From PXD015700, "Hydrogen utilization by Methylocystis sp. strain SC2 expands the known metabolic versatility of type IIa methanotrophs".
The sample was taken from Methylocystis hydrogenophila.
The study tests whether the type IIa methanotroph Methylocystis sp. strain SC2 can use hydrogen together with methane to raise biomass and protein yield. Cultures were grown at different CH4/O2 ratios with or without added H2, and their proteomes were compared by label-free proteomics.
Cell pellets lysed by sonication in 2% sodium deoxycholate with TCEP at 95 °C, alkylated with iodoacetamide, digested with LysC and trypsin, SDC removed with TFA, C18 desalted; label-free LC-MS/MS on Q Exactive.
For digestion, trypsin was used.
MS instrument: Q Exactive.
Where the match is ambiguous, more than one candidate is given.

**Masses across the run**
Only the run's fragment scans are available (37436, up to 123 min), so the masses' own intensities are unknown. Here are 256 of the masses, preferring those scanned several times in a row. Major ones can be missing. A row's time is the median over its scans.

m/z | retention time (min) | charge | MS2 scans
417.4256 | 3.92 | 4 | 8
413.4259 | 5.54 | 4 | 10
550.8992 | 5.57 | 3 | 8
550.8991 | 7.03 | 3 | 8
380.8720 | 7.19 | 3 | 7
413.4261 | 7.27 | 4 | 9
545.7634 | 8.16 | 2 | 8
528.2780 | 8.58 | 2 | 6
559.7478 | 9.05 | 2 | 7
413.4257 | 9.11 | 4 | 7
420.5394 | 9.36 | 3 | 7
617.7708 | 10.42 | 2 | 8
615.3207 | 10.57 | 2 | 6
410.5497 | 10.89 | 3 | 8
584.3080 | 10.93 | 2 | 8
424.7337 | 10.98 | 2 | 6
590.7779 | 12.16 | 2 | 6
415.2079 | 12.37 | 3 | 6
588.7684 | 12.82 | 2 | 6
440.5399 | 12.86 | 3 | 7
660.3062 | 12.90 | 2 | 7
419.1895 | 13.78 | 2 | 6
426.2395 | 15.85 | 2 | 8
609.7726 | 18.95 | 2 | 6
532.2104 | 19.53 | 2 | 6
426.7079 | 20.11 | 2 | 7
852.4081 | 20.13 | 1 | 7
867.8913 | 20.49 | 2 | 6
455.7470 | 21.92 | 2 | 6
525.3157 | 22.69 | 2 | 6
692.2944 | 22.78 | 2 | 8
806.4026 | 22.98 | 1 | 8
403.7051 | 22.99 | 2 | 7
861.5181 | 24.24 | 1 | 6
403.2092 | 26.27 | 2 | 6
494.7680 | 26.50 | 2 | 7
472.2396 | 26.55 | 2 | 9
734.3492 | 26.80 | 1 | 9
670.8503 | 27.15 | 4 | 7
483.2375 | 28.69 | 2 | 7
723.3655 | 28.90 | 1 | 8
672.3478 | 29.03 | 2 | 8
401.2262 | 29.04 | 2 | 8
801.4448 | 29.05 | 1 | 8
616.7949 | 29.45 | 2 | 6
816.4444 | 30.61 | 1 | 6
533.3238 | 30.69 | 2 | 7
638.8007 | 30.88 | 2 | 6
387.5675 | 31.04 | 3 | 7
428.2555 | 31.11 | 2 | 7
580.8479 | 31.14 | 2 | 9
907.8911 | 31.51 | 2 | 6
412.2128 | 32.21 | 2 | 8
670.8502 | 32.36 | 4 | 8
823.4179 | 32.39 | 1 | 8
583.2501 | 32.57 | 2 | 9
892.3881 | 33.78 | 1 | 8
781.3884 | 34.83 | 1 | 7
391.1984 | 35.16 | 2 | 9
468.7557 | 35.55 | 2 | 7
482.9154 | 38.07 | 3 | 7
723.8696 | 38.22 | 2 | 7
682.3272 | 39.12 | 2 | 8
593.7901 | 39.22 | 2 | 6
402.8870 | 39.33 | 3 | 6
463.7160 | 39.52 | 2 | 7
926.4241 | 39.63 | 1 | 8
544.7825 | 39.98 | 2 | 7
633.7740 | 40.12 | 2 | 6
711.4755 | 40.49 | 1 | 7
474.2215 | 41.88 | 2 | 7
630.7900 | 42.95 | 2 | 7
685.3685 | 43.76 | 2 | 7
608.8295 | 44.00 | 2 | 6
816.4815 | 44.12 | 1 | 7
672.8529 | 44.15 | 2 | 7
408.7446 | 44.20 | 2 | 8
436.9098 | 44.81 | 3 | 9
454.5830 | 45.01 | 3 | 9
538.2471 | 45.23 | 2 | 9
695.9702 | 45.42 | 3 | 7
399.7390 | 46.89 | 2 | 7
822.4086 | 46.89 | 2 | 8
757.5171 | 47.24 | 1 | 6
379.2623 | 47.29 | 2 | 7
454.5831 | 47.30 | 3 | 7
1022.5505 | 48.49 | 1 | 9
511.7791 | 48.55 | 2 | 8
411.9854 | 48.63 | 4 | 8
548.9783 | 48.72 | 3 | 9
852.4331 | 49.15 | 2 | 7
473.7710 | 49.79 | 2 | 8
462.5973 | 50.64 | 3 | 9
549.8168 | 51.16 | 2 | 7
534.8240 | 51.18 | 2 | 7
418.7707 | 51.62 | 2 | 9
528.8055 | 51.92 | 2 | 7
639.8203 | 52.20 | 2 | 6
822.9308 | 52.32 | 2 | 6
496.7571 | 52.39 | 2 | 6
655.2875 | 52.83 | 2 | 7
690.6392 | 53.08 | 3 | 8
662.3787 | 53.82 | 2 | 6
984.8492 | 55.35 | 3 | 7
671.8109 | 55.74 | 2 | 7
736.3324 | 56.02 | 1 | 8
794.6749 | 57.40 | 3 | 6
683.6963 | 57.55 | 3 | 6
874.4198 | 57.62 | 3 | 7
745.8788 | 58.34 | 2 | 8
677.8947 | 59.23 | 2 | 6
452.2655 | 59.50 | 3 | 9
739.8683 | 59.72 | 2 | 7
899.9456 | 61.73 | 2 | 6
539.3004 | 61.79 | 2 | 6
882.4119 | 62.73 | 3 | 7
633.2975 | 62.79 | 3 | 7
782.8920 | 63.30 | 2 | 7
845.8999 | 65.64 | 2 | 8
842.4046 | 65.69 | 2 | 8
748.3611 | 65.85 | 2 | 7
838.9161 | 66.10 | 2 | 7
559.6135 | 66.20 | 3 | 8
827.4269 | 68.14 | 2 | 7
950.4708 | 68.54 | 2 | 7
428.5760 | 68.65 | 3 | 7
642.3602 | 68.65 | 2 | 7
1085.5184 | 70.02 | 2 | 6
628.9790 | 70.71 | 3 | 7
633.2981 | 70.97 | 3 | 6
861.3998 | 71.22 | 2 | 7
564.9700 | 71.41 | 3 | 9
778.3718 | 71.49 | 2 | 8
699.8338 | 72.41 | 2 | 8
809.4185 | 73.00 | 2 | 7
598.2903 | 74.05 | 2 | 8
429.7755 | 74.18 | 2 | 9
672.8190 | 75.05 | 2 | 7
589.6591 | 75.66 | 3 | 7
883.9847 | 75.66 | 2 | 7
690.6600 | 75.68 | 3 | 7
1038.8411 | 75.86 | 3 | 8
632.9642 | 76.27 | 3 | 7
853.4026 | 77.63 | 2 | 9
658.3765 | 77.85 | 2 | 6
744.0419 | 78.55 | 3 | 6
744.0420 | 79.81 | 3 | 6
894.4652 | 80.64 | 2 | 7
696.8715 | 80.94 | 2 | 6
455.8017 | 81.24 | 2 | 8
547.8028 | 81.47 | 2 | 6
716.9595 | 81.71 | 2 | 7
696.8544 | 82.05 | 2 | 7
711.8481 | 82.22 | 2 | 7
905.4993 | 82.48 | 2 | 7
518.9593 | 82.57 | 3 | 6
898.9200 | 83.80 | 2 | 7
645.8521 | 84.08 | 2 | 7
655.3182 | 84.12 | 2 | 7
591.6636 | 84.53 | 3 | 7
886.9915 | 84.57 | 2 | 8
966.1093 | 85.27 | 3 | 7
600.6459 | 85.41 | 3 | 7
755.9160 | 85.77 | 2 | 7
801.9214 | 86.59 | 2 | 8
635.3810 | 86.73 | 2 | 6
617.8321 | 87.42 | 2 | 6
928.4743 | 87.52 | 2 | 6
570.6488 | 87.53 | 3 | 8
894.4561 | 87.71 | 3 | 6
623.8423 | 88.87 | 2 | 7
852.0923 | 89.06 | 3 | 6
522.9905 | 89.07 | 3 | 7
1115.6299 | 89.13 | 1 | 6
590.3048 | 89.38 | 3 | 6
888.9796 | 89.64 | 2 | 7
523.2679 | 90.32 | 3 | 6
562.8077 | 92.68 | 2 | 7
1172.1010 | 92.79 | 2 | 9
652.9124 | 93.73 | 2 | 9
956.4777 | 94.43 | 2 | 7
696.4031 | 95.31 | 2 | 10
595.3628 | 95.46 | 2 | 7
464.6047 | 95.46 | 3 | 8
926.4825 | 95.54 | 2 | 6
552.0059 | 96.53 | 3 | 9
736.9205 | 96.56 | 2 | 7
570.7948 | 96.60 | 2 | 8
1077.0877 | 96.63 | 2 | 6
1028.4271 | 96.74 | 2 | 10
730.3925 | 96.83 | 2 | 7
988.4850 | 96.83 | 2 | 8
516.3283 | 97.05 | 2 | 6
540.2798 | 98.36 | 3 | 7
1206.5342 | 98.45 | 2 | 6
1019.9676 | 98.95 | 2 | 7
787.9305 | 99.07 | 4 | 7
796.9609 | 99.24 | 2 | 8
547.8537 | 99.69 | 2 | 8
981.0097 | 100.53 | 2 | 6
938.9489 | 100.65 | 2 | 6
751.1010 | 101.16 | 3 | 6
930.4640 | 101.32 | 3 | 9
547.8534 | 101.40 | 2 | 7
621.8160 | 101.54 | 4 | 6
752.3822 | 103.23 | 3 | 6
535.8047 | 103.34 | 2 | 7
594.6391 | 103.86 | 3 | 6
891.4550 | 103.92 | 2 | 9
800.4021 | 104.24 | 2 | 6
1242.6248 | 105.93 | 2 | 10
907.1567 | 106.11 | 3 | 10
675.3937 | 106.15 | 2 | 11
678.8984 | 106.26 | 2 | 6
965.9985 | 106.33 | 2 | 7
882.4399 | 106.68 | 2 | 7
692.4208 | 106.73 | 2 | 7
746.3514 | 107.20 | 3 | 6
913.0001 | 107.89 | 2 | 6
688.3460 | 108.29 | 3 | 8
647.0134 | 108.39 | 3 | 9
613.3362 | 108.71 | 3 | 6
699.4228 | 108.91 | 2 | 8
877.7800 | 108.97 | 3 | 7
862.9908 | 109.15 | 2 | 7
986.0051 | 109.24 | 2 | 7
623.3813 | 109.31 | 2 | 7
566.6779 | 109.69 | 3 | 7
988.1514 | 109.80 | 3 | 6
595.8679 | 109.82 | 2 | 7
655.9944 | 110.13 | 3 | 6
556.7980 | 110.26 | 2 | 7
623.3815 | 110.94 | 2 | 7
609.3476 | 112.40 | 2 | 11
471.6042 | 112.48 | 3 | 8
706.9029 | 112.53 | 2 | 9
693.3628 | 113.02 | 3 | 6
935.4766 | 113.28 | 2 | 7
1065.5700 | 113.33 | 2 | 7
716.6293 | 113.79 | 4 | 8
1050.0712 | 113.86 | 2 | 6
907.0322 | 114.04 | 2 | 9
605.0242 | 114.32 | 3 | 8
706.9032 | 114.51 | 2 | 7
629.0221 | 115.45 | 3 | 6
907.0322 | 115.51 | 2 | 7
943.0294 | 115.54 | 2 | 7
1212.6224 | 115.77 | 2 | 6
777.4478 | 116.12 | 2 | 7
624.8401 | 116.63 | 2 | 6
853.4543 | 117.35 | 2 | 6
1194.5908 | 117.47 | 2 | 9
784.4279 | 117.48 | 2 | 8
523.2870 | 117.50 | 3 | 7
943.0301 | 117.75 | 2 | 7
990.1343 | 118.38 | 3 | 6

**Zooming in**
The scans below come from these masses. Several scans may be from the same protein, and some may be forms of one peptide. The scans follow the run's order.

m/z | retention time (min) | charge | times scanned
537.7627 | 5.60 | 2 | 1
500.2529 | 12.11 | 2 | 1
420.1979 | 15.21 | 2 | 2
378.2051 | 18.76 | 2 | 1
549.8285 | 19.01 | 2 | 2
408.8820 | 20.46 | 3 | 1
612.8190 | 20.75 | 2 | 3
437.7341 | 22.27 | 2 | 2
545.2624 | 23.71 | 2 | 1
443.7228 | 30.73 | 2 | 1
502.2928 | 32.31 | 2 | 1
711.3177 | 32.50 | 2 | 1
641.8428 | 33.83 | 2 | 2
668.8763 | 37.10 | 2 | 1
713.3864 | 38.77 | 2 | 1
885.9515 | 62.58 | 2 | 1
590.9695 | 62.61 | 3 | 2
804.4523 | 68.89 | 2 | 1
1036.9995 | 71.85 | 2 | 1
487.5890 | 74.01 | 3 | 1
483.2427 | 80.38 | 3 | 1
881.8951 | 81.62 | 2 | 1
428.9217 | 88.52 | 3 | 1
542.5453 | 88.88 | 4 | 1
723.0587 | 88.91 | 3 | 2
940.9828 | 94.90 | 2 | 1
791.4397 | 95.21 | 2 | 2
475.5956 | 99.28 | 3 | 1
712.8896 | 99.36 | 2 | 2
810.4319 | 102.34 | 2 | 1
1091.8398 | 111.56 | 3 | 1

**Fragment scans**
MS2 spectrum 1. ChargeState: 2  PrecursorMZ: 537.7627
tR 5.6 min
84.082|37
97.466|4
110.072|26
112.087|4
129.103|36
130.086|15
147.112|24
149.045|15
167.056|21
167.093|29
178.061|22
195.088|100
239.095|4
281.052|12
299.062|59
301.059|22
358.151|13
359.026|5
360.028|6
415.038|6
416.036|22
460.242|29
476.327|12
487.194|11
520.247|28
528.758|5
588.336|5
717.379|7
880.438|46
Fragment matches: 84.082 [K-NH3 immonium] | 110.072 [H immonium] | 129.103 [y1-H2O] | 130.086 [y1-NH3] | 147.112 [y1] | 167.093 [a2] | 195.088 [b2] | 358.151 [b3] | 460.242 [y4] | 487.194 [b4] | 528.758 [p-H2O++] | 588.336 [y5] | 717.379 [y6] | 880.438 [y7]
Sequence: GHYEKPSEK
Conf.: very high
From: Small ribosomal subunit protein bS21 (rpsU, A0A3G8M2R3, Methylocystis rosea)

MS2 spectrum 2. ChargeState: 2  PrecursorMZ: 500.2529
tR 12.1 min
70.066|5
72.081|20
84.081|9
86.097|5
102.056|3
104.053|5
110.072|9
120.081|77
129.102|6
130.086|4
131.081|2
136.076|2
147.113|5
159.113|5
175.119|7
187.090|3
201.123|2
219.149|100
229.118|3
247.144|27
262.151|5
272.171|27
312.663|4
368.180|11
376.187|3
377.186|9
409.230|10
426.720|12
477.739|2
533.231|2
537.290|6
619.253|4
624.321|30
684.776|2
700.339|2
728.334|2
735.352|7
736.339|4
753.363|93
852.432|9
Fragment matches: 70.066 [P immonium] | 72.081 [V immonium] | 102.056 [E immonium] | 110.072 [H immonium] | 120.081 [F immonium] | 175.119 [y1] | 201.123 [internal-VE-CO] | 219.149 [a2] | 229.118 [internal-VE] | 247.144 [b2] | 272.171 [y2] | 312.663 [y5++] | 368.180 [y6-H2O++] | 376.187 [b3] | 377.186 [y6++] | 409.230 [y3] | 426.720 [y7++] | 537.290 [y4] | 624.321 [y5] | 700.339 [a6] | 728.334 [b6] | 735.352 [y6-H2O] | 736.339 [y6-NH3] | 753.363 [y6] | 852.432 [y7]
Sequence: FVESQHPR
Conf.: very high
From: Acyl CoA:acetate/3-ketoacid CoA transferase (F7D13_09825, A0ABX6EHZ8, Methylocystis rosea)

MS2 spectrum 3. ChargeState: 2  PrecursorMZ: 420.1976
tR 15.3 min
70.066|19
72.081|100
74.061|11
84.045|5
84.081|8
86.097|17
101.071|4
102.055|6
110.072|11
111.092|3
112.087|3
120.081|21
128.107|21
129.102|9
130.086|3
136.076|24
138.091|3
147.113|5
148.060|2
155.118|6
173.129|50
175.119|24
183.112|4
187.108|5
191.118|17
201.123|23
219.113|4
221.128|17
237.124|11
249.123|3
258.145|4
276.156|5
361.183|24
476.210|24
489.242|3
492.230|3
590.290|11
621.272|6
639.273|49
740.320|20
Fragment matches: 72.081 [V immonium] | 74.061 [T immonium] | 112.087 [R-NH3 immonium] | 136.076 [Y immonium] | 173.129 [a2] | 175.119 [y1] | 183.112 [b2-H2O] | 201.123 [b2] | 361.183 [y3] | 476.210 [y4] | 639.273 [y5] | 740.320 [y6]
Sequence: VTYDADR
Conf.: very high
From: Acyl CoA:acetate/3-ketoacid CoA transferase (F7D13_09825, A0ABX6EHZ8, Methylocystis rosea)

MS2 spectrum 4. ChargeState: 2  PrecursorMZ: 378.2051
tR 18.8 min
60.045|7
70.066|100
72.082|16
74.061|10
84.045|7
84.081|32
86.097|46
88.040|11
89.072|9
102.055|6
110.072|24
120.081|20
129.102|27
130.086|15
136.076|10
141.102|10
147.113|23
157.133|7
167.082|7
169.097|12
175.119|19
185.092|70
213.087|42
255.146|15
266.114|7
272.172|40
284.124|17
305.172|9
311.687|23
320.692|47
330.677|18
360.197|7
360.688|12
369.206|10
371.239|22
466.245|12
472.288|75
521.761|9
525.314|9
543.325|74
Fragment matches: 70.066 [P immonium] | 72.082 [V immonium] | 74.061 [T immonium] | 88.040 [a1] | 141.102 [internal-PA-CO] | 169.097 [internal-PA] | 175.119 [y1] | 185.092 [a2] | 213.087 [b2] | 255.146 [y2-NH3] | 266.114 [b3-H2O] | 272.172 [y2] | 284.124 [b3] | 311.687 [y6-H2O++] | 320.692 [y6++] | 371.239 [y3] | 472.288 [y4] | 525.314 [y5-H2O] | 543.325 [y5]
Sequence: DPATVPR
Conf.: very high
From: Ribonuclease D (rnd, A0A3G8M4S0, Methylocystis rosea)

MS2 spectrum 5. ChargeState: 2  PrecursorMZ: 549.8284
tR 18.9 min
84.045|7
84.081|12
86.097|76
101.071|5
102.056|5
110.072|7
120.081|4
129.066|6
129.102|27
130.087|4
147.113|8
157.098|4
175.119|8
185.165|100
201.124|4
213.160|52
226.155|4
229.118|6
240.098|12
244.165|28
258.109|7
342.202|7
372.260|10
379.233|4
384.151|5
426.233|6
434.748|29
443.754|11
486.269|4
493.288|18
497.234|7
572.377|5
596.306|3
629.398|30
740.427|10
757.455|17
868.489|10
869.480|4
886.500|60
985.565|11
Fragment matches: 84.045 [E-H2O immonium] | 84.081 [K-NH3 immonium] | 86.097 [L/I immonium] | 101.071 [Q immonium] | 102.056 [E immonium] | 129.102 [y1-H2O] | 130.087 [y1-NH3] | 147.113 [y1] | 185.165 [a2] | 201.124 [internal-SI] | 213.160 [b2] | 226.155 [y2-H2O] | 229.118 [internal-VE] | 240.098 [internal-EQ-H2O] | 244.165 [y2] | 258.109 [internal-EQ] | 342.202 [b3] | 372.260 [y3] | 379.233 [y7++] | 434.748 [y8-H2O++] | 443.754 [y8++] | 493.288 [y9++] | 572.377 [y5] | 596.306 [b6-H2O] | 629.398 [y6] | 740.427 [y7-NH3] | 757.455 [y7] | 868.489 [y8-H2O] | 869.480 [y8-NH3] | 886.500 [y8] | 985.565 [y9]
Sequence: IVEQGSIKPK
Conf.: very high
From: Acyl CoA:acetate/3-ketoacid CoA transferase (F7D13_09825, A0ABX6EHZ8, Methylocystis rosea)

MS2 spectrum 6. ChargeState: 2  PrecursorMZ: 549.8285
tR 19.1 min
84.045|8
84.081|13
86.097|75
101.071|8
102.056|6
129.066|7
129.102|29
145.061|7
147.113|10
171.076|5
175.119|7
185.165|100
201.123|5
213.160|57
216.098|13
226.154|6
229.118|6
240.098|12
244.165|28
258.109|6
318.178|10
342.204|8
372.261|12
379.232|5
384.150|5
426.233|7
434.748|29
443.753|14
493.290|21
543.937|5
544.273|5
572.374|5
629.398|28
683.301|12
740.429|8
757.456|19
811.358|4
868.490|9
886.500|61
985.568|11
Same precursor as scan 5 and at about the same time. The peaks in common include scan 5's y5, y6, y7, y7++, y8, y8++, y9 and y9++.
Fragment matches: 84.045 [E-H2O immonium] | 84.081 [K-NH3 immonium] | 86.097 [L/I immonium] | 101.071 [Q immonium] | 102.056 [E immonium] | 129.102 [y1-H2O] | 145.061 [internal-GS] | 147.113 [y1] | 185.165 [a2] | 201.123 [internal-SI] | 213.160 [b2] | 226.154 [y2-H2O] | 229.118 [internal-VE] | 240.098 [internal-EQ-H2O] | 244.165 [y2] | 258.109 [internal-EQ] | 342.204 [b3] | 372.261 [y3] | 379.232 [y7++] | 434.748 [y8-H2O++] | 443.753 [y8++] | 493.290 [y9++] | 572.374 [y5] | 629.398 [y6] | 740.429 [y7-NH3] | 757.456 [y7] | 868.490 [y8-H2O] | 886.500 [y8] | 985.568 [y9]
Sequence: IVEQGSIKPK
Conf.: very high
From: Acyl CoA:acetate/3-ketoacid CoA transferase (F7D13_09825, A0ABX6EHZ8, Methylocystis rosea)

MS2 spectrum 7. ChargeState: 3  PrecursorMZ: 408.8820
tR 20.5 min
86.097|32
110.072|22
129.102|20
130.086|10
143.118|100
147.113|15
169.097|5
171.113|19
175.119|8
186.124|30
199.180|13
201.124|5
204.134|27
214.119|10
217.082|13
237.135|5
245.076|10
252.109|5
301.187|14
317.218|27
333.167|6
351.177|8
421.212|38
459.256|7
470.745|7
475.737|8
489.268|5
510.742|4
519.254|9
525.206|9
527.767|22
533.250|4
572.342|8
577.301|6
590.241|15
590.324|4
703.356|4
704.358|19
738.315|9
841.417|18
Fragment matches: 86.097 [L/I immonium] | 110.072 [H immonium] | 129.102 [y1-H2O] | 130.086 [y1-NH3] | 143.118 [a2] | 147.113 [y1] | 171.113 [b2] | 186.124 [y2-H2O] | 204.134 [y2] | 214.119 [internal-VN] | 237.135 [internal-VH] | 252.109 [internal-HN] | 317.218 [y3] | 351.177 [internal-NVH] | 421.212 [y8++] | 470.745 [y9++] | 489.268 [y5] | 519.254 [y10-NH3++] | 527.767 [y10++] | 577.301 [y11++] | 704.358 [y7] | 841.417 [y8]
Sequence: AVNVHNTGDIGK
Conf.: very high
From: Uncharacterized protein (EHO51_03325, A0A3G8M2E4, Methylocystis rosea)

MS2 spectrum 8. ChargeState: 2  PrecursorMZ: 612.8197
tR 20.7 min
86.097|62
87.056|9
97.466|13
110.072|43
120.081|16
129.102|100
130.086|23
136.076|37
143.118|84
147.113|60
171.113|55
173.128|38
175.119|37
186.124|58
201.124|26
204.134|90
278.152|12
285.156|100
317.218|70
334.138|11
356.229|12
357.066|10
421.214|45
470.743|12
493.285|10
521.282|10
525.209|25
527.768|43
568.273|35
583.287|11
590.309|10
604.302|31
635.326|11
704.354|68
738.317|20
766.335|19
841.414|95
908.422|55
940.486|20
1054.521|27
The same neutral mass as scan 7, at another charge and at about the same time. Shared peaks include scan 7's y1, y2, y3, y7, y8, y8++, y9++ and y10++.
Fragment matches: 86.097 [L/I immonium] | 87.056 [N immonium] | 110.072 [H immonium] | 129.102 [y1-H2O] | 130.086 [y1-NH3] | 143.118 [a2] | 147.113 [y1] | 171.113 [b2] | 186.124 [y2-H2O] | 204.134 [y2] | 285.156 [b3] | 317.218 [y3] | 421.214 [y8++] | 470.743 [y9++] | 493.285 [a5] | 521.282 [b5] | 527.768 [y10++] | 590.309 [y6] | 604.302 [p-NH3++] | 635.326 [b6] | 704.354 [y7] | 841.414 [y8] | 908.422 [b9] | 940.486 [y9] | 1054.521 [y10]
Sequence: AVNVHNTGDIGK
Conf.: very high
From: Uncharacterized protein (EHO51_03325, A0A3G8M2E4, Methylocystis rosea)

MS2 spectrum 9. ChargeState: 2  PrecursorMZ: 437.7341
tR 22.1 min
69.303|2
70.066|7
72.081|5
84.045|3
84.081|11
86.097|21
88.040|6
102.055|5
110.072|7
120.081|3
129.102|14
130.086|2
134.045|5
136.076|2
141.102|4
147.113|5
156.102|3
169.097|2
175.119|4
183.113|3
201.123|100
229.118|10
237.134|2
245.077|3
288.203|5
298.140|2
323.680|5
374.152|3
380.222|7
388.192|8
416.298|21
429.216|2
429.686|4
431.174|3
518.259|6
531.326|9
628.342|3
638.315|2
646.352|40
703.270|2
Fragment matches: 84.081 [K-NH3 immonium] | 86.097 [L/I immonium] | 88.040 [a1] | 129.102 [y1-H2O] | 130.086 [y1-NH3] | 147.113 [y1] | 201.123 [a2] | 229.118 [b2] | 323.680 [y5++] | 380.222 [y6++] | 416.298 [y3] | 531.326 [y4] | 628.342 [y5-H2O] | 646.352 [y5]
Sequence: DIDDLRK
Conf.: very high
From: Acyl CoA:acetate/3-ketoacid CoA transferase (F7D13_09825, A0ABX6EHZ8, Methylocystis rosea)

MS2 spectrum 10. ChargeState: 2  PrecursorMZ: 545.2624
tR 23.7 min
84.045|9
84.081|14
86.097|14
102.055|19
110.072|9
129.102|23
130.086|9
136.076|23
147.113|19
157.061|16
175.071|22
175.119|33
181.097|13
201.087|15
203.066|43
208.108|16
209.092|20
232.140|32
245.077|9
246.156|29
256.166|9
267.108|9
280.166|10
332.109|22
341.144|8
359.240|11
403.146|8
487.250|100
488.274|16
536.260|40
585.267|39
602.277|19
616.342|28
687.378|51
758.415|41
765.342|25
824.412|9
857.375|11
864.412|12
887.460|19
Fragment matches: 84.045 [E-H2O immonium] | 86.097 [L/I immonium] | 102.055 [E immonium] | 175.071 [a2] | 175.119 [y1] | 203.066 [b2] | 332.109 [b3] | 359.240 [y3] | 403.146 [b4] | 536.260 [p-H2O++] | 616.342 [y5] | 687.378 [y6] | 758.415 [y7] | 887.460 [y8]
Sequence: SDEAAQEALR
Conf.: very high
From: Uncharacterized protein (F7D13_04520, A0ABX6EIW3, Methylocystis rosea)

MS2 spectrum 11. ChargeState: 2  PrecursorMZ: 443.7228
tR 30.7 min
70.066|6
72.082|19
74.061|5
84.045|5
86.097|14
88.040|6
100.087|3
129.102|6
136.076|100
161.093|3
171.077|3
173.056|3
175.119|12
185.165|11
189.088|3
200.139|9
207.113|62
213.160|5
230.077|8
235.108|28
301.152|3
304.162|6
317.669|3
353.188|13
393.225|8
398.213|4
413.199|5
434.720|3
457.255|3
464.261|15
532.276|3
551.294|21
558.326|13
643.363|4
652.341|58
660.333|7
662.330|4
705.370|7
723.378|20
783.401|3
Fragment matches: 74.061 [T immonium] | 136.076 [Y immonium] | 161.093 [internal-TS-CO] | 171.077 [internal-TS-H2O] | 175.119 [y1] | 189.088 [internal-TS] | 207.113 [a2] | 235.108 [b2] | 317.669 [y6-H2O++] | 353.188 [y7-H2O++] | 393.225 [y3] | 434.720 [p-H2O++] | 464.261 [y4] | 551.294 [y5] | 652.341 [y6] | 705.370 [y7-H2O] | 723.378 [y7]
Sequence: YATSAFAR
Conf.: very high
From: Acyl CoA:acetate/3-ketoacid CoA transferase (F7D13_09825, A0ABX6EHZ8, Methylocystis rosea)

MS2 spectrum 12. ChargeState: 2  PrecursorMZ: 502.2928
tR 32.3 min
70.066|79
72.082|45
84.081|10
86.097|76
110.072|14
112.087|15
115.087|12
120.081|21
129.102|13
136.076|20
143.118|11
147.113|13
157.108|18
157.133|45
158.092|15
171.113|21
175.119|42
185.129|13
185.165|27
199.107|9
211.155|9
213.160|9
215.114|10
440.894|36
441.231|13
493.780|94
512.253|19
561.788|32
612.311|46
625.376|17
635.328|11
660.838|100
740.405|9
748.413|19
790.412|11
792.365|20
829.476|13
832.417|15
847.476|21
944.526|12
Fragment matches: 72.082 [V immonium] | 86.097 [L/I immonium] | 112.087 [R-NH3 immonium] | 120.081 [F immonium] | 157.108 [y1-H2O] | 158.092 [y1-NH3] | 175.119 [y1] | 215.114 [y2-NH3] | 493.780 [p-NH3++] | 625.376 [b6] | 635.328 [y6] | 748.413 [y7] | 829.476 [b8] | 847.476 [y8]
Sequence: RVIAANFGR
Conf.: very high
From: Acyl CoA:acetate/3-ketoacid CoA transferase (F7D13_09825, A0ABX6EHZ8, Methylocystis rosea)

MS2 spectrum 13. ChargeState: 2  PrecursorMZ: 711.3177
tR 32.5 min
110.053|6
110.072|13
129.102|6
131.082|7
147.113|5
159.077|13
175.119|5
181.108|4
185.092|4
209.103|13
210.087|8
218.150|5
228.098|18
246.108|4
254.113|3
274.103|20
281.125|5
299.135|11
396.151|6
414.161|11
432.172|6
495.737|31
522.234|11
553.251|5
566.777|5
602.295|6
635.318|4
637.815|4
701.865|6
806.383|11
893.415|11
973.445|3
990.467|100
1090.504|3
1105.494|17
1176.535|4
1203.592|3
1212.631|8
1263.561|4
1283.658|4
Fragment matches: 131.082 [a2] | 159.077 [b2] | 175.119 [y1] | 185.092 [internal-PS] | 228.098 [b3-H2O] | 246.108 [b3] | 274.103 [internal-SAD] | 299.135 [b4-H2O] | 414.161 [b5-H2O] | 432.172 [b5] | 495.737 [y9++] | 522.234 [y4] | 553.251 [y10++] | 635.318 [y5] | 806.383 [y7] | 893.415 [y8] | 973.445 [y9-NH3] | 990.467 [y9] | 1105.494 [y10] | 1176.535 [y11] | 1263.561 [y12]
Sequence: GTSADPSGNISMER
Conf.: very high
From: Acyl CoA:acetate/3-ketoacid CoA transferase (F7D13_09825, A0ABX6EHZ8, Methylocystis rosea)

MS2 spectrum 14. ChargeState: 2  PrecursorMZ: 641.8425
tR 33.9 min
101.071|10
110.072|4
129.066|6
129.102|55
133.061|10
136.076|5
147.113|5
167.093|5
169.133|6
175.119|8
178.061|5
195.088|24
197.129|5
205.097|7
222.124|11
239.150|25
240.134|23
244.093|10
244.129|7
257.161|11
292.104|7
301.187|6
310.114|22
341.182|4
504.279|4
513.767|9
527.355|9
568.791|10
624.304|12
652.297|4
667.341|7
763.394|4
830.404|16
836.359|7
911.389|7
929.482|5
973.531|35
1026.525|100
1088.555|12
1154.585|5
Fragment matches: 101.071 [Q immonium] | 136.076 [Y immonium] | 169.133 [internal-PV-CO] | 175.119 [y1] | 197.129 [internal-PV] | 239.150 [b2-H2O] | 240.134 [b2-NH3] | 257.161 [b2] | 504.279 [y4] | 513.767 [y8++] | 568.791 [y9-H2O++] | 667.341 [y5] | 830.404 [y6] | 929.482 [y7] | 1026.525 [y8] | 1154.585 [y9]
Sequence: KQPVYYVTER
Conf.: very high
From: Acyl CoA:acetate/3-ketoacid CoA transferase (F7D13_09825, A0ABX6EHZ8, Methylocystis rosea)

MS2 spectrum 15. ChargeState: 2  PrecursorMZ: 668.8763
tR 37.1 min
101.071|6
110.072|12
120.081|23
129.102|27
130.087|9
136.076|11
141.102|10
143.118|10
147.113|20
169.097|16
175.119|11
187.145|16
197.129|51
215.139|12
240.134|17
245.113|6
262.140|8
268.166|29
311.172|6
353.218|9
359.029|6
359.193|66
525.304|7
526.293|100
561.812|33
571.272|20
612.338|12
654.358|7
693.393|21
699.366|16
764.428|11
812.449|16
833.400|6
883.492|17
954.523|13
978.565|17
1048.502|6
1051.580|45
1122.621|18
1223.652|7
Fragment matches: 129.102 [y1-H2O] | 130.087 [y1-NH3] | 141.102 [internal-AP-CO] | 147.113 [y1] | 169.097 [internal-AP] | 187.145 [a2] | 197.129 [b2-H2O] | 215.139 [b2] | 240.134 [internal-APA] | 245.113 [y2-NH3] | 262.140 [y2] | 268.166 [b3-H2O] | 311.172 [internal-APAA] | 359.193 [y3] | 525.304 [b6] | 526.293 [y10++] | 561.812 [y11++] | 571.272 [y5] | 612.338 [y12++] | 812.449 [y7] | 883.492 [y8] | 954.523 [y9] | 978.565 [b10] | 1051.580 [y10] | 1122.621 [y11] | 1223.652 [y12]
Sequence: ITAPAAVK(+14.02)PDPDK
Conf.: very low
From: Efflux RND transporter periplasmic adaptor subunit (F7D13_09160, A0ABX6EII6, Methylocystis rosea), if the peptide is right

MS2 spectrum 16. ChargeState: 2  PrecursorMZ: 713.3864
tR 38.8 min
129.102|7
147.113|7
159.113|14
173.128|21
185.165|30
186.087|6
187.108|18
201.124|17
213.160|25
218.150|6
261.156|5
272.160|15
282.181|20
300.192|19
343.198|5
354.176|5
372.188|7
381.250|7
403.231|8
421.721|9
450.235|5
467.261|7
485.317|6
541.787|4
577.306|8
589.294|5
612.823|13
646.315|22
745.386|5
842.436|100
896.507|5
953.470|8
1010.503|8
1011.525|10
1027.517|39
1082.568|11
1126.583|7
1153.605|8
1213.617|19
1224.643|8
Fragment matches: 129.102 [y1-H2O] | 147.113 [y1] | 159.113 [internal-VS-CO] | 185.165 [a2] | 186.087 [internal-GQ] | 187.108 [internal-VS] | 201.124 [y2-NH3] | 213.160 [b2] | 218.150 [y2] | 282.181 [b3-H2O] | 300.192 [b3] | 343.198 [internal-VSVG] | 372.188 [internal-SVGQ] | 381.250 [b4-H2O] | 403.231 [y4] | 421.721 [y9++] | 589.294 [y6] | 646.315 [y7] | 745.386 [y8] | 842.436 [y9] | 953.470 [y10-NH3] | 1027.517 [y11] | 1126.583 [y12] | 1213.617 [y13]
Sequence: LVSVGQPVGGEGQAK
Conf.: very high
From: Efflux RND transporter periplasmic adaptor subunit (F7D13_09160, A0ABX6EII6, Methylocystis rosea)

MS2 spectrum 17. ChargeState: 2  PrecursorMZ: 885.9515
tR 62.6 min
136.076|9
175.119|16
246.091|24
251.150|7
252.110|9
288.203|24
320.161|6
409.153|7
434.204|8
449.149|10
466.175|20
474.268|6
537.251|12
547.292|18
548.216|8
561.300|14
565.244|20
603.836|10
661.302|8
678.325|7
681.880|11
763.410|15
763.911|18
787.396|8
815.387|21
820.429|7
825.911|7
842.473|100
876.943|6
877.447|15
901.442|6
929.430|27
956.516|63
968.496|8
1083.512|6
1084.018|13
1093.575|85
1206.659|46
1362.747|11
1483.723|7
Fragment matches: 136.076 [Y immonium] | 175.119 [y1] | 246.091 [b2] | 251.150 [internal-IH] | 252.110 [internal-HN] | 288.203 [y2] | 320.161 [internal-YGV] | 409.153 [b3] | 434.204 [internal-NYGV] | 449.149 [b4-NH3] | 466.175 [b4] | 474.268 [y4] | 537.251 [a5] | 547.292 [y10++] | 548.216 [b5-NH3] | 561.300 [y5] | 565.244 [b5] | 603.836 [y11++] | 661.302 [b6-NH3] | 678.325 [b6] | 681.880 [y13++] | 763.410 [y14++] | 763.911 [y14++ isotope] | 787.396 [a7] | 815.387 [b7] | 820.429 [y15++] | 842.473 [y8] | 876.943 [p-H2O++] | 877.447 [p-NH3++] | 929.430 [b8] | 956.516 [y9] | 1093.575 [y10] | 1206.659 [y11] | 1362.747 [y13]
Sequence: MNYGVIHNPALSGEIR
Conf.: very high
From: Acyl CoA:acetate/3-ketoacid CoA transferase (F7D13_09825, A0ABX6EHZ8, Methylocystis rosea)

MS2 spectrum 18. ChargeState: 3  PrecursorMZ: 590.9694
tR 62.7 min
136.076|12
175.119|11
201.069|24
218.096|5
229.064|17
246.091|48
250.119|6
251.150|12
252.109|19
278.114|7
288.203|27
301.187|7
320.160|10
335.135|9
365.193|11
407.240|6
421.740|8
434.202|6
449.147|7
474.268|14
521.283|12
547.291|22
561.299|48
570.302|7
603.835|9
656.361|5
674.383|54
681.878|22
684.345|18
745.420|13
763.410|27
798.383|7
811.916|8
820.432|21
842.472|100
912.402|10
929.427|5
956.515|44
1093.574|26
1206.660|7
Same neutral mass as scan 17, at another charge and at about the same time. Recurring here: scan 17's y9, y10, y10++, y11, y11++, y13++, y14++ and y15++.
Fragment matches: 136.076 [Y immonium] | 175.119 [y1] | 218.096 [a2] | 229.064 [b2-NH3] | 246.091 [b2] | 250.119 [internal-NY-CO] | 251.150 [internal-IH] | 252.109 [internal-HN] | 278.114 [internal-NY] | 288.203 [y2] | 320.160 [internal-YGV] | 335.135 [internal-NYG] | 365.193 [internal-IHN] | 407.240 [internal-GVIH] | 421.740 [y8++] | 434.202 [internal-NYGV] | 449.147 [b4-NH3] | 474.268 [y4] | 547.291 [y10++] | 561.299 [y5] | 603.835 [y11++] | 674.383 [y6] | 681.878 [y13++] | 745.420 [y7] | 763.410 [y14++] | 811.916 [y15-NH3++] | 820.432 [y15++] | 842.472 [y8] | 912.402 [b8-NH3] | 929.427 [b8] | 956.515 [y9] | 1093.574 [y10] | 1206.660 [y11]
Sequence: MNYGVIHNPALSGEIR
Conf.: very high
From: Acyl CoA:acetate/3-ketoacid CoA transferase (F7D13_09825, A0ABX6EHZ8, Methylocystis rosea)

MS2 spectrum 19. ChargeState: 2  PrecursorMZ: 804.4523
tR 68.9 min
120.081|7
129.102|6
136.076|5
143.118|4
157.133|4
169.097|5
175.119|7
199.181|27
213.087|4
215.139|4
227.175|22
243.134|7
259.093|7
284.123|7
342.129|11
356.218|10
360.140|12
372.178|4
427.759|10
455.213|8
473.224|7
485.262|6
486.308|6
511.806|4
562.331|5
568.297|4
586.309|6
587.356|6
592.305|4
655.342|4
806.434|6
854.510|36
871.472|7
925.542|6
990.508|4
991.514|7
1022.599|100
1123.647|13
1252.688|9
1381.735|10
Fragment matches: 169.097 [internal-PA] | 199.181 [a2] | 215.139 [internal-LT] | 227.175 [b2] | 243.134 [internal-IE] | 259.093 [internal-EE] | 342.129 [internal-EET-H2O] | 356.218 [b3] | 360.140 [internal-EET] | 372.178 [internal-IEE] | 427.759 [y8++] | 473.224 [internal-IEET] | 485.262 [b4] | 486.308 [y4] | 511.806 [y10++] | 562.331 [y11++] | 568.297 [b5-H2O] | 586.309 [b5] | 587.356 [y5] | 854.510 [y8] | 925.542 [y9] | 1022.599 [y10] | 1123.647 [y11] | 1252.688 [y12] | 1381.735 [y13]
Sequence: IIEETPAPGLTPSLR(+14.02)
Conf.: very low
From: ATP-grasp domain-containing protein (EHO51_11190, A0A3G8M8Y4, Methylocystis rosea), if the peptide is right

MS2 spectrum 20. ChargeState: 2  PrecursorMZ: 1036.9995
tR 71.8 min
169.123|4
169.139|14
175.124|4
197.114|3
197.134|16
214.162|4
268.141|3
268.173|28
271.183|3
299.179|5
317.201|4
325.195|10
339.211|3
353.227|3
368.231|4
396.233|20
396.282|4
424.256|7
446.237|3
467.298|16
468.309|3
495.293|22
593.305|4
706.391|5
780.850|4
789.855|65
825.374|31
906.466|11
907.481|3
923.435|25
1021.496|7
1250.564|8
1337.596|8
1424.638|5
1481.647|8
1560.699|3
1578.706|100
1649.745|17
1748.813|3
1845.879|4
Fragment matches: nothing assigned
Sequence: no confident match

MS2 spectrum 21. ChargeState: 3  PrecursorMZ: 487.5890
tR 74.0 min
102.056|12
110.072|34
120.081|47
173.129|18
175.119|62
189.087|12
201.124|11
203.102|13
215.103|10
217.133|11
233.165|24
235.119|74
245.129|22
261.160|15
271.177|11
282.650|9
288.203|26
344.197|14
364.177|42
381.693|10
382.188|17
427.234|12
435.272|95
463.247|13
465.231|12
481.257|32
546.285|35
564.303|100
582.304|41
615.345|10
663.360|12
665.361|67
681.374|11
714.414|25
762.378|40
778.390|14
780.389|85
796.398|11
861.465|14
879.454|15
Fragment matches: 102.056 [E immonium] | 110.072 [H immonium] | 120.081 [F immonium] | 173.129 [internal-VT-CO] | 175.119 [y1] | 201.124 [internal-VT] | 215.103 [internal-VD] | 217.133 [internal-PF-CO] | 233.165 [internal-FL-CO] | 235.119 [b2] | 245.129 [internal-PF] | 261.160 [internal-FL] | 271.177 [y2-NH3] | 282.650 [b5-H2O++] | 288.203 [y2] | 344.197 [internal-PFV] | 364.177 [b3-H2O] | 381.693 [y6-H2O++] | 382.188 [b3] | 435.272 [y3] | 463.247 [b4-H2O] | 481.257 [b4] | 582.304 [b5] | 663.360 [b6-H2O] | 665.361 [y5] | 681.374 [b6] | 762.378 [y6-H2O] | 778.390 [b7-H2O] | 780.389 [y6] | 796.398 [b7] | 879.454 [y7]
Sequence: HPFVTVDTEFLR
Conf.: very high
From: Ribonuclease D (rnd, A0A3G8M4S0, Methylocystis rosea)

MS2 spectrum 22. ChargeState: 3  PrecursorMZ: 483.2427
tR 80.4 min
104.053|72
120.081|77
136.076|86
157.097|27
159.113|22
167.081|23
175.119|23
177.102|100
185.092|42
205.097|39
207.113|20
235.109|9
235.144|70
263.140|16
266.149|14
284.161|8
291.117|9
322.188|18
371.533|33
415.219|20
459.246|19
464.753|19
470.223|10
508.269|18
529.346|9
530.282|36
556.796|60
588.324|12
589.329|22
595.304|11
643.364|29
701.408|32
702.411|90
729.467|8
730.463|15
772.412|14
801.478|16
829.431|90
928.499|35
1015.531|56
Fragment matches: 104.053 [M immonium] | 120.081 [F immonium] | 157.097 [internal-VG] | 167.081 [internal-PS-H2O] | 175.119 [y1] | 177.102 [a2] | 185.092 [internal-PS] | 205.097 [b2] | 266.149 [internal-PSV-H2O] | 284.161 [internal-PSV] | 322.188 [y2] | 371.533 [y10+++] | 415.219 [y7++] | 459.246 [y3] | 464.753 [y8++] | 470.223 [internal-PSVGE] | 508.269 [y9++] | 530.282 [y4] | 556.796 [y10++] | 643.364 [y5] | 772.412 [y6] | 829.431 [y7] | 928.499 [y8] | 1015.531 [y9]
Sequence: GFMPSVGEIAHFR
Conf.: very high
From: ATP-grasp domain-containing protein (EHO51_11190, A0A3G8M8Y4, Methylocystis rosea)

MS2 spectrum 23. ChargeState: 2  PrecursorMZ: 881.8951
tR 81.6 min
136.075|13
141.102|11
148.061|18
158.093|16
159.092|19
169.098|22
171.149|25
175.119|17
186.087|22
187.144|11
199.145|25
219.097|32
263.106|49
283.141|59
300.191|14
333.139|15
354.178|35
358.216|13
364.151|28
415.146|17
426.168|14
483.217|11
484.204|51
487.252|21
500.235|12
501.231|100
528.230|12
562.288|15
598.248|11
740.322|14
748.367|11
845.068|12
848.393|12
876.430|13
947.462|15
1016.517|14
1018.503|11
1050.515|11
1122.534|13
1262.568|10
Fragment matches: 141.102 [internal-PA-CO] | 148.061 [y1] | 158.093 [internal-AN-CO] | 159.092 [W immonium] | 169.098 [internal-PA] | 171.149 [a2] | 186.087 [internal-AN] | 199.145 [b2] | 219.097 [y2] | 283.141 [internal-PAN] | 300.191 [b3] | 333.139 [y3] | 354.178 [internal-PANA] | 364.151 [internal-TFD] | 483.217 [y5-H2O] | 484.204 [y5-NH3] | 501.231 [y5] | 562.288 [b5] | 748.367 [b6] | 876.430 [b7] | 947.462 [b8] | 1018.503 [b9] | 1262.568 [b11]
Sequence: VVTFDWQAADEPANAE
Conf.: very high
From: Ribonuclease D (rnd, A0A3G8M4S0, Methylocystis rosea)

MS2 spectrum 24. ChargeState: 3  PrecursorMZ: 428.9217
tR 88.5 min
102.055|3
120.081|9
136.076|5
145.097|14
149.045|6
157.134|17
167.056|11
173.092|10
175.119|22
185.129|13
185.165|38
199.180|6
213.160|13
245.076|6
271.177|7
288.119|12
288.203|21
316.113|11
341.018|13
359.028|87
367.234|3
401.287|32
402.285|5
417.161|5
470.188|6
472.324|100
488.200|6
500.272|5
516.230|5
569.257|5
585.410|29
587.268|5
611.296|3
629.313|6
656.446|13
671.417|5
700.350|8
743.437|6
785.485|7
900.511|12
Fragment matches: 102.055 [E immonium] | 145.097 [internal-TA-CO] | 157.134 [internal-AI-CO] | 173.092 [internal-TA] | 175.119 [y1] | 185.129 [internal-AI] | 185.165 [a2] | 213.160 [b2] | 245.076 [internal-DE] | 271.177 [y2-NH3] | 288.119 [internal-TAD] | 288.203 [y2] | 316.113 [internal-ADE] | 367.234 [b4-H2O] | 401.287 [y3] | 417.161 [internal-TADE] | 472.324 [y4] | 500.272 [b5] | 585.410 [y5] | 629.313 [b6] | 656.446 [y6] | 700.350 [b7] | 785.485 [y7] | 900.511 [y8]
Sequence: VITADEAIALIR
Conf.: very high
From: Acyl CoA:acetate/3-ketoacid CoA transferase (F7D13_09825, A0ABX6EHZ8, Methylocystis rosea)

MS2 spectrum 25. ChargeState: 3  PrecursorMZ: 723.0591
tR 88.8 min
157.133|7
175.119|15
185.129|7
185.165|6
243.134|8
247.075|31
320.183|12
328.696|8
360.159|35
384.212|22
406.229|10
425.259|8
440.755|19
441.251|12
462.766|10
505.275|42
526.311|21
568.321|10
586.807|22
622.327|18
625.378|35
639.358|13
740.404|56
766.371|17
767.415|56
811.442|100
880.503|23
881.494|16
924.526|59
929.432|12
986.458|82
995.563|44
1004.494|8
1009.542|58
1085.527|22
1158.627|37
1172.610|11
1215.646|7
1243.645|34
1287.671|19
Fragment matches: 157.133 [internal-AI-CO] | 175.119 [y1] | 185.129 [internal-AI] | 243.134 [internal-IE] | 320.183 [b6++] | 384.212 [b7++] | 406.229 [y7++] | 425.259 [y3] | 440.755 [b8++] | 462.766 [y8++] | 505.275 [b9++] | 526.311 [y4] | 568.321 [b5] | 586.807 [b10++] | 622.327 [b11++] | 625.378 [y5] | 639.358 [b6] | 740.404 [y6] | 767.415 [b7] | 811.442 [y7] | 880.503 [b8] | 924.526 [y8] | 995.563 [y9] | 1009.542 [b9] | 1158.627 [y10] | 1172.610 [b10] | 1215.646 [a11] | 1243.645 [b11] | 1287.671 [y11]
Sequence: RPLSNAQIEYAIADVTHLR
Conf.: very high
From: Ribonuclease D (rnd, A0A3G8M4S0, Methylocystis rosea)
Apparently also in the isolation window: MDLVGYSEEVFR (2+, m/z 722.84): 247.075 [b2] | 360.159 [b3] | 766.371 [y6] | 929.432 [y7] | 986.458 [y8] | 1085.527 [y9]

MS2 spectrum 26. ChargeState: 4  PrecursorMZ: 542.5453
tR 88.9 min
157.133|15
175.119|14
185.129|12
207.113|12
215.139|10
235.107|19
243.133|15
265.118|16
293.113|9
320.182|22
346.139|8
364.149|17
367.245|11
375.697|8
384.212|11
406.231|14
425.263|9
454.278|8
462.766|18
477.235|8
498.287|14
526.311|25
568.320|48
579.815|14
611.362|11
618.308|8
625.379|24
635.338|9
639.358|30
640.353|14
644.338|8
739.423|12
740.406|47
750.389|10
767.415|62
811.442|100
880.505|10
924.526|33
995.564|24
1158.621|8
Same neutral mass as scan 25, at another charge and at about the same time. Shared peaks include scan 25's y4, y5, y6, y7, y8, y8++, y9 and y10.
Fragment matches: 157.133 [internal-AI-CO] | 175.119 [y1] | 185.129 [internal-AI] | 207.113 [internal-YA-CO] | 215.139 [internal-IE-CO] | 235.107 [internal-YA] | 243.133 [internal-IE] | 265.118 [internal-EY-CO] | 293.113 [internal-EY] | 320.182 [b6++] | 346.139 [internal-EYA-H2O] | 364.149 [internal-EYA] | 367.245 [b3] | 375.697 [b7-NH3++] | 384.212 [b7++] | 425.263 [y3] | 454.278 [b4] | 462.766 [y8++] | 477.235 [internal-IEYA] | 498.287 [y9++] | 526.311 [y4] | 568.320 [b5] | 579.815 [y10++] | 611.362 [a6] | 625.379 [y5] | 635.338 [y11-H2O++] | 639.358 [b6] | 644.338 [y11++] | 739.423 [a7] | 740.406 [y6] | 750.389 [b7-NH3] | 767.415 [b7] | 811.442 [y7] | 880.505 [b8] | 924.526 [y8] | 995.564 [y9] | 1158.621 [y10]
Sequence: RPLSNAQIEYAIADVTHLR
Conf.: very high
From: Ribonuclease D (rnd, A0A3G8M4S0, Methylocystis rosea)

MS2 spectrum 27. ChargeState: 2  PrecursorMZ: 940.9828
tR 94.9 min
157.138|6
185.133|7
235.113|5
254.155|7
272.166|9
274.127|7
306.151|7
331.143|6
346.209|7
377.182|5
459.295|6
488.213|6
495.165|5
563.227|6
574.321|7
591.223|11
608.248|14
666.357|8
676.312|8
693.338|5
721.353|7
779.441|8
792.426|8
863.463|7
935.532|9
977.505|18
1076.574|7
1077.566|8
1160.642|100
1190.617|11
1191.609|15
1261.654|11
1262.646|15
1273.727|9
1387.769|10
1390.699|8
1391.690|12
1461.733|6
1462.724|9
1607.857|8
Fragment matches: 331.143 [b3] | 495.165 [internal-C(+57.02)GYN] | 591.223 [b5-NH3] | 608.248 [b5] | 666.357 [y5] | 779.441 [y6] | 935.532 [y8] | 1160.642 [y10] | 1273.727 [y11] | 1387.769 [y12] | 1607.857 [y14]
Sequence: IC(+57.02)GYNLPQGVISQLYR
Conf.: very high
From: Acyl CoA:acetate/3-ketoacid CoA transferase (F7D13_09825, A0ABX6EHZ8, Methylocystis rosea)
Apparently also in the isolation window: ALSFAEANVNAAFDLAQK (2+, m/z 940.48): 346.209 [y3] | 459.295 [y4] | 574.321 [y5] | 792.426 [y7] | 863.463 [y8] | 977.505 [y9] | 1076.574 [y10] | 1190.617 [y11] | 1261.654 [y12] | 1390.699 [y13] | 1461.733 [y14]

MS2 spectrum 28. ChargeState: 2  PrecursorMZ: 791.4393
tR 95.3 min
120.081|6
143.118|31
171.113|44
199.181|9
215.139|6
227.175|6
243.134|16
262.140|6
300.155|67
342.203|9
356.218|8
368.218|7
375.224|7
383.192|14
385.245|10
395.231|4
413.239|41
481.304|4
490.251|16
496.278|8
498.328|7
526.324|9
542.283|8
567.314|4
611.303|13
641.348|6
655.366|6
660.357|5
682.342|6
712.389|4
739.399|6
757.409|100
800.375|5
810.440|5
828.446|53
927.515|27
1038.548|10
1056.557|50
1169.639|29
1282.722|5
Fragment matches: 143.118 [a2] | 171.113 [b2] | 199.181 [internal-LI-CO] | 215.139 [internal-LE-CO] | 227.175 [internal-LI] | 243.134 [internal-LE] | 262.140 [y2] | 300.155 [b3] | 342.203 [internal-IEV] | 356.218 [internal-LEL] | 375.224 [y3] | 383.192 [internal-PGID] | 385.245 [a4] | 395.231 [b4-H2O] | 413.239 [b4] | 490.251 [y4] | 496.278 [internal-PGIDI] | 498.328 [a5] | 526.324 [b5] | 611.303 [internal-PGIDID] | 655.366 [b6] | 660.357 [y6] | 739.399 [y7-H2O] | 757.409 [y7] | 810.440 [y8-H2O] | 828.446 [y8] | 927.515 [y9] | 1038.548 [y10-H2O] | 1056.557 [y10] | 1169.639 [y11] | 1282.722 [y12]
Sequence: GLELIEVAPGIDIDK
Conf.: very high
From: Acyl CoA:acetate/3-ketoacid CoA transferase (F7D13_09825, A0ABX6EHZ8, Methylocystis rosea)

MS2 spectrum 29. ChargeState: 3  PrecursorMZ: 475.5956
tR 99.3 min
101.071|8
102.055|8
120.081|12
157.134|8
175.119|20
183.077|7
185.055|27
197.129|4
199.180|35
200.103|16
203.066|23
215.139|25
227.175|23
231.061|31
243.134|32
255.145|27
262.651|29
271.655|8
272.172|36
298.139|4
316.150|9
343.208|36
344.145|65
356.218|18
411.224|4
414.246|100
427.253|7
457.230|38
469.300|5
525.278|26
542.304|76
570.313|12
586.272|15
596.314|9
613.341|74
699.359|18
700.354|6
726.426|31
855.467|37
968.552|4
Fragment matches: nothing assigned
Sequence: no peptide assigned

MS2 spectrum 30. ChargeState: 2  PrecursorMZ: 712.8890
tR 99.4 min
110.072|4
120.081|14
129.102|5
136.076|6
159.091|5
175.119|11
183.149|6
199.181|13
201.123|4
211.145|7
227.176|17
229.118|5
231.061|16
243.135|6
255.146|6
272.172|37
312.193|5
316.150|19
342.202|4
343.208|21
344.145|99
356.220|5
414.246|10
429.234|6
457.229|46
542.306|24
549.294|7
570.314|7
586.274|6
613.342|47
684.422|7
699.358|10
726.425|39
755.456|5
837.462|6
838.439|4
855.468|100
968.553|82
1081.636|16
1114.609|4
Fragment matches: nothing assigned
Sequence: unidentified

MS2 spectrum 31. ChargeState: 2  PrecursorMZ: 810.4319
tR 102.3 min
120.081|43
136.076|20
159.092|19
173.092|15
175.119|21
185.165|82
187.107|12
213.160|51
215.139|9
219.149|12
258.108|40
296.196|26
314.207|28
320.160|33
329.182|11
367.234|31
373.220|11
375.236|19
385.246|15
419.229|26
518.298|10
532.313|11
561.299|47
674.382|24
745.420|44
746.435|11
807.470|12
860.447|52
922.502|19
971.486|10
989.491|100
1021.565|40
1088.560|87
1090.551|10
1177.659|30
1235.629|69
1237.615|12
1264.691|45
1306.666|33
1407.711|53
Fragment matches: 120.081 [F immonium] | 173.092 [internal-TA] | 175.119 [y1] | 185.165 [a2] | 213.160 [b2] | 215.139 [internal-IT] | 296.196 [b3-H2O] | 314.207 [b3] | 320.160 [internal-TAF] | 367.234 [b4-H2O] | 375.236 [y3] | 385.246 [b4] | 419.229 [internal-TAFV] | 532.313 [b5] | 561.299 [y5] | 674.382 [y6] | 745.420 [y7] | 860.447 [y8] | 971.486 [y9-H2O] | 989.491 [y9] | 1088.560 [y10] | 1235.629 [y11] | 1306.666 [y12] | 1407.711 [y13]
Sequence: VITAFVEDAIGESLR
Conf.: very high
From: Deoxyguanosinetriphosphate triphosphohydrolase-like protein (dgt, A0ABX6EM96, Methylocystis rosea)

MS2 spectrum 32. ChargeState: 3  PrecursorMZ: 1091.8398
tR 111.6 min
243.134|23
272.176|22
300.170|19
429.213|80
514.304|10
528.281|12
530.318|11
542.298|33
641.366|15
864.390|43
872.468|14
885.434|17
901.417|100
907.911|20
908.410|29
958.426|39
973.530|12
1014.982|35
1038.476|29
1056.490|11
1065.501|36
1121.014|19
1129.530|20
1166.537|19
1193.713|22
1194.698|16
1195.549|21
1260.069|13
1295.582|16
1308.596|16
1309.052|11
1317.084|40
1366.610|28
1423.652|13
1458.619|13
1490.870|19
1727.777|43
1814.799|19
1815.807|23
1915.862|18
Fragment matches: nothing assigned
Sequence: unassigned

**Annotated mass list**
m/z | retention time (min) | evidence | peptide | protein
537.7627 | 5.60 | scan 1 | GHYEKPSEK | rpsU
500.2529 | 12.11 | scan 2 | FVESQHPR | Acyl CoA:acetate/3-ketoacid CoA transferase (A0ABX6EHZ8)
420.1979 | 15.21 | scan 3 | VTYDADR | Acyl CoA:acetate/3-ketoacid CoA transferase (A0ABX6EHZ8)
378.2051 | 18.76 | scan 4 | DPATVPR | rnd
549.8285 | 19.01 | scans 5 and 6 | IVEQGSIKPK | Acyl CoA:acetate/3-ketoacid CoA transferase (A0ABX6EHZ8)
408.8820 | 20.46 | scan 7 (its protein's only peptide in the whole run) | AVNVHNTGDIGK | Uncharacterized protein (A0A3G8M2E4) (rests on one peptide)
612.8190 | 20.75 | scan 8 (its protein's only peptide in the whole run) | AVNVHNTGDIGK | Uncharacterized protein (A0A3G8M2E4) (rests on one peptide)
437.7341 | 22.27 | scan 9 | DIDDLRK | Acyl CoA:acetate/3-ketoacid CoA transferase (A0ABX6EHZ8)
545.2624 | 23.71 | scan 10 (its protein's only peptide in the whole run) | SDEAAQEALR | Uncharacterized protein (A0ABX6EIW3) (rests on one peptide)
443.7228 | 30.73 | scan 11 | YATSAFAR | Acyl CoA:acetate/3-ketoacid CoA transferase (A0ABX6EHZ8)
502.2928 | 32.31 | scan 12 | RVIAANFGR | Acyl CoA:acetate/3-ketoacid CoA transferase (A0ABX6EHZ8)
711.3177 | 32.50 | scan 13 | GTSADPSGNISMER | Acyl CoA:acetate/3-ketoacid CoA transferase (A0ABX6EHZ8)
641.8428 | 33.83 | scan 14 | KQPVYYVTER | Acyl CoA:acetate/3-ketoacid CoA transferase (A0ABX6EHZ8)
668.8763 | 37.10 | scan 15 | ITAPAAVK(+14.02)PDPDK (only a guess) | Efflux RND transporter periplasmic adaptor subunit (A0ABX6EII6), if the peptide is right
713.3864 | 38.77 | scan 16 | LVSVGQPVGGEGQAK | Efflux RND transporter periplasmic adaptor subunit (A0ABX6EII6)
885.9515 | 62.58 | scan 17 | MNYGVIHNPALSGEIR | Acyl CoA:acetate/3-ketoacid CoA transferase (A0ABX6EHZ8)
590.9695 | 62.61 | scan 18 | MNYGVIHNPALSGEIR | Acyl CoA:acetate/3-ketoacid CoA transferase (A0ABX6EHZ8)
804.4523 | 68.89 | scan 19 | IIEETPAPGLTPSLR(+14.02) (only a guess) | ATP-grasp domain-containing protein (A0A3G8M8Y4), if the peptide is right
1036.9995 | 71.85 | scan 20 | no label | -
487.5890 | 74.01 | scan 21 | HPFVTVDTEFLR | rnd
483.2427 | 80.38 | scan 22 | GFMPSVGEIAHFR | ATP-grasp domain-containing protein (A0A3G8M8Y4)
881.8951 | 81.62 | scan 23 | VVTFDWQAADEPANAE | rnd
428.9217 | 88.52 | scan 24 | VITADEAIALIR | Acyl CoA:acetate/3-ketoacid CoA transferase (A0ABX6EHZ8)
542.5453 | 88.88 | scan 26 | RPLSNAQIEYAIADVTHLR | rnd
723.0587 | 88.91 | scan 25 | RPLSNAQIEYAIADVTHLR | rnd
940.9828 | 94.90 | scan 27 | IC(+57.02)GYNLPQGVISQLYR | Acyl CoA:acetate/3-ketoacid CoA transferase (A0ABX6EHZ8)
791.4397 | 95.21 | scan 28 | GLELIEVAPGIDIDK | Acyl CoA:acetate/3-ketoacid CoA transferase (A0ABX6EHZ8)
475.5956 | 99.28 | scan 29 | no label | -
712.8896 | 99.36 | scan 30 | no label | -
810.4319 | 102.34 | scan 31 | VITAFVEDAIGESLR | dgt
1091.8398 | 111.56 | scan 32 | no label | -

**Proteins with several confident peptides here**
- Scans 2, 3, 5, 6, 9, 11, 12, 13, 14, 17, 18, 24, 27 and 28: 12 peptides of Acyl CoA:acetate/3-ketoacid CoA transferase (F7D13_09825, A0ABX6EHZ8, Methylocystis rosea). These scans cover residues 6-17, 44-51, 80-88, 101-116, 178-191, 219-228, 251-266, 453-462, 471-485, 528-534, 551-557 and 607-614 of its 653 residues.
- Scans 4, 21, 23, 25 and 26: 4 peptides of Ribonuclease D (rnd, A0A3G8M4S0, Methylocystis rosea). These scans cover residues 20-31, 141-159, 286-292 and 375-390 of its 390 residues.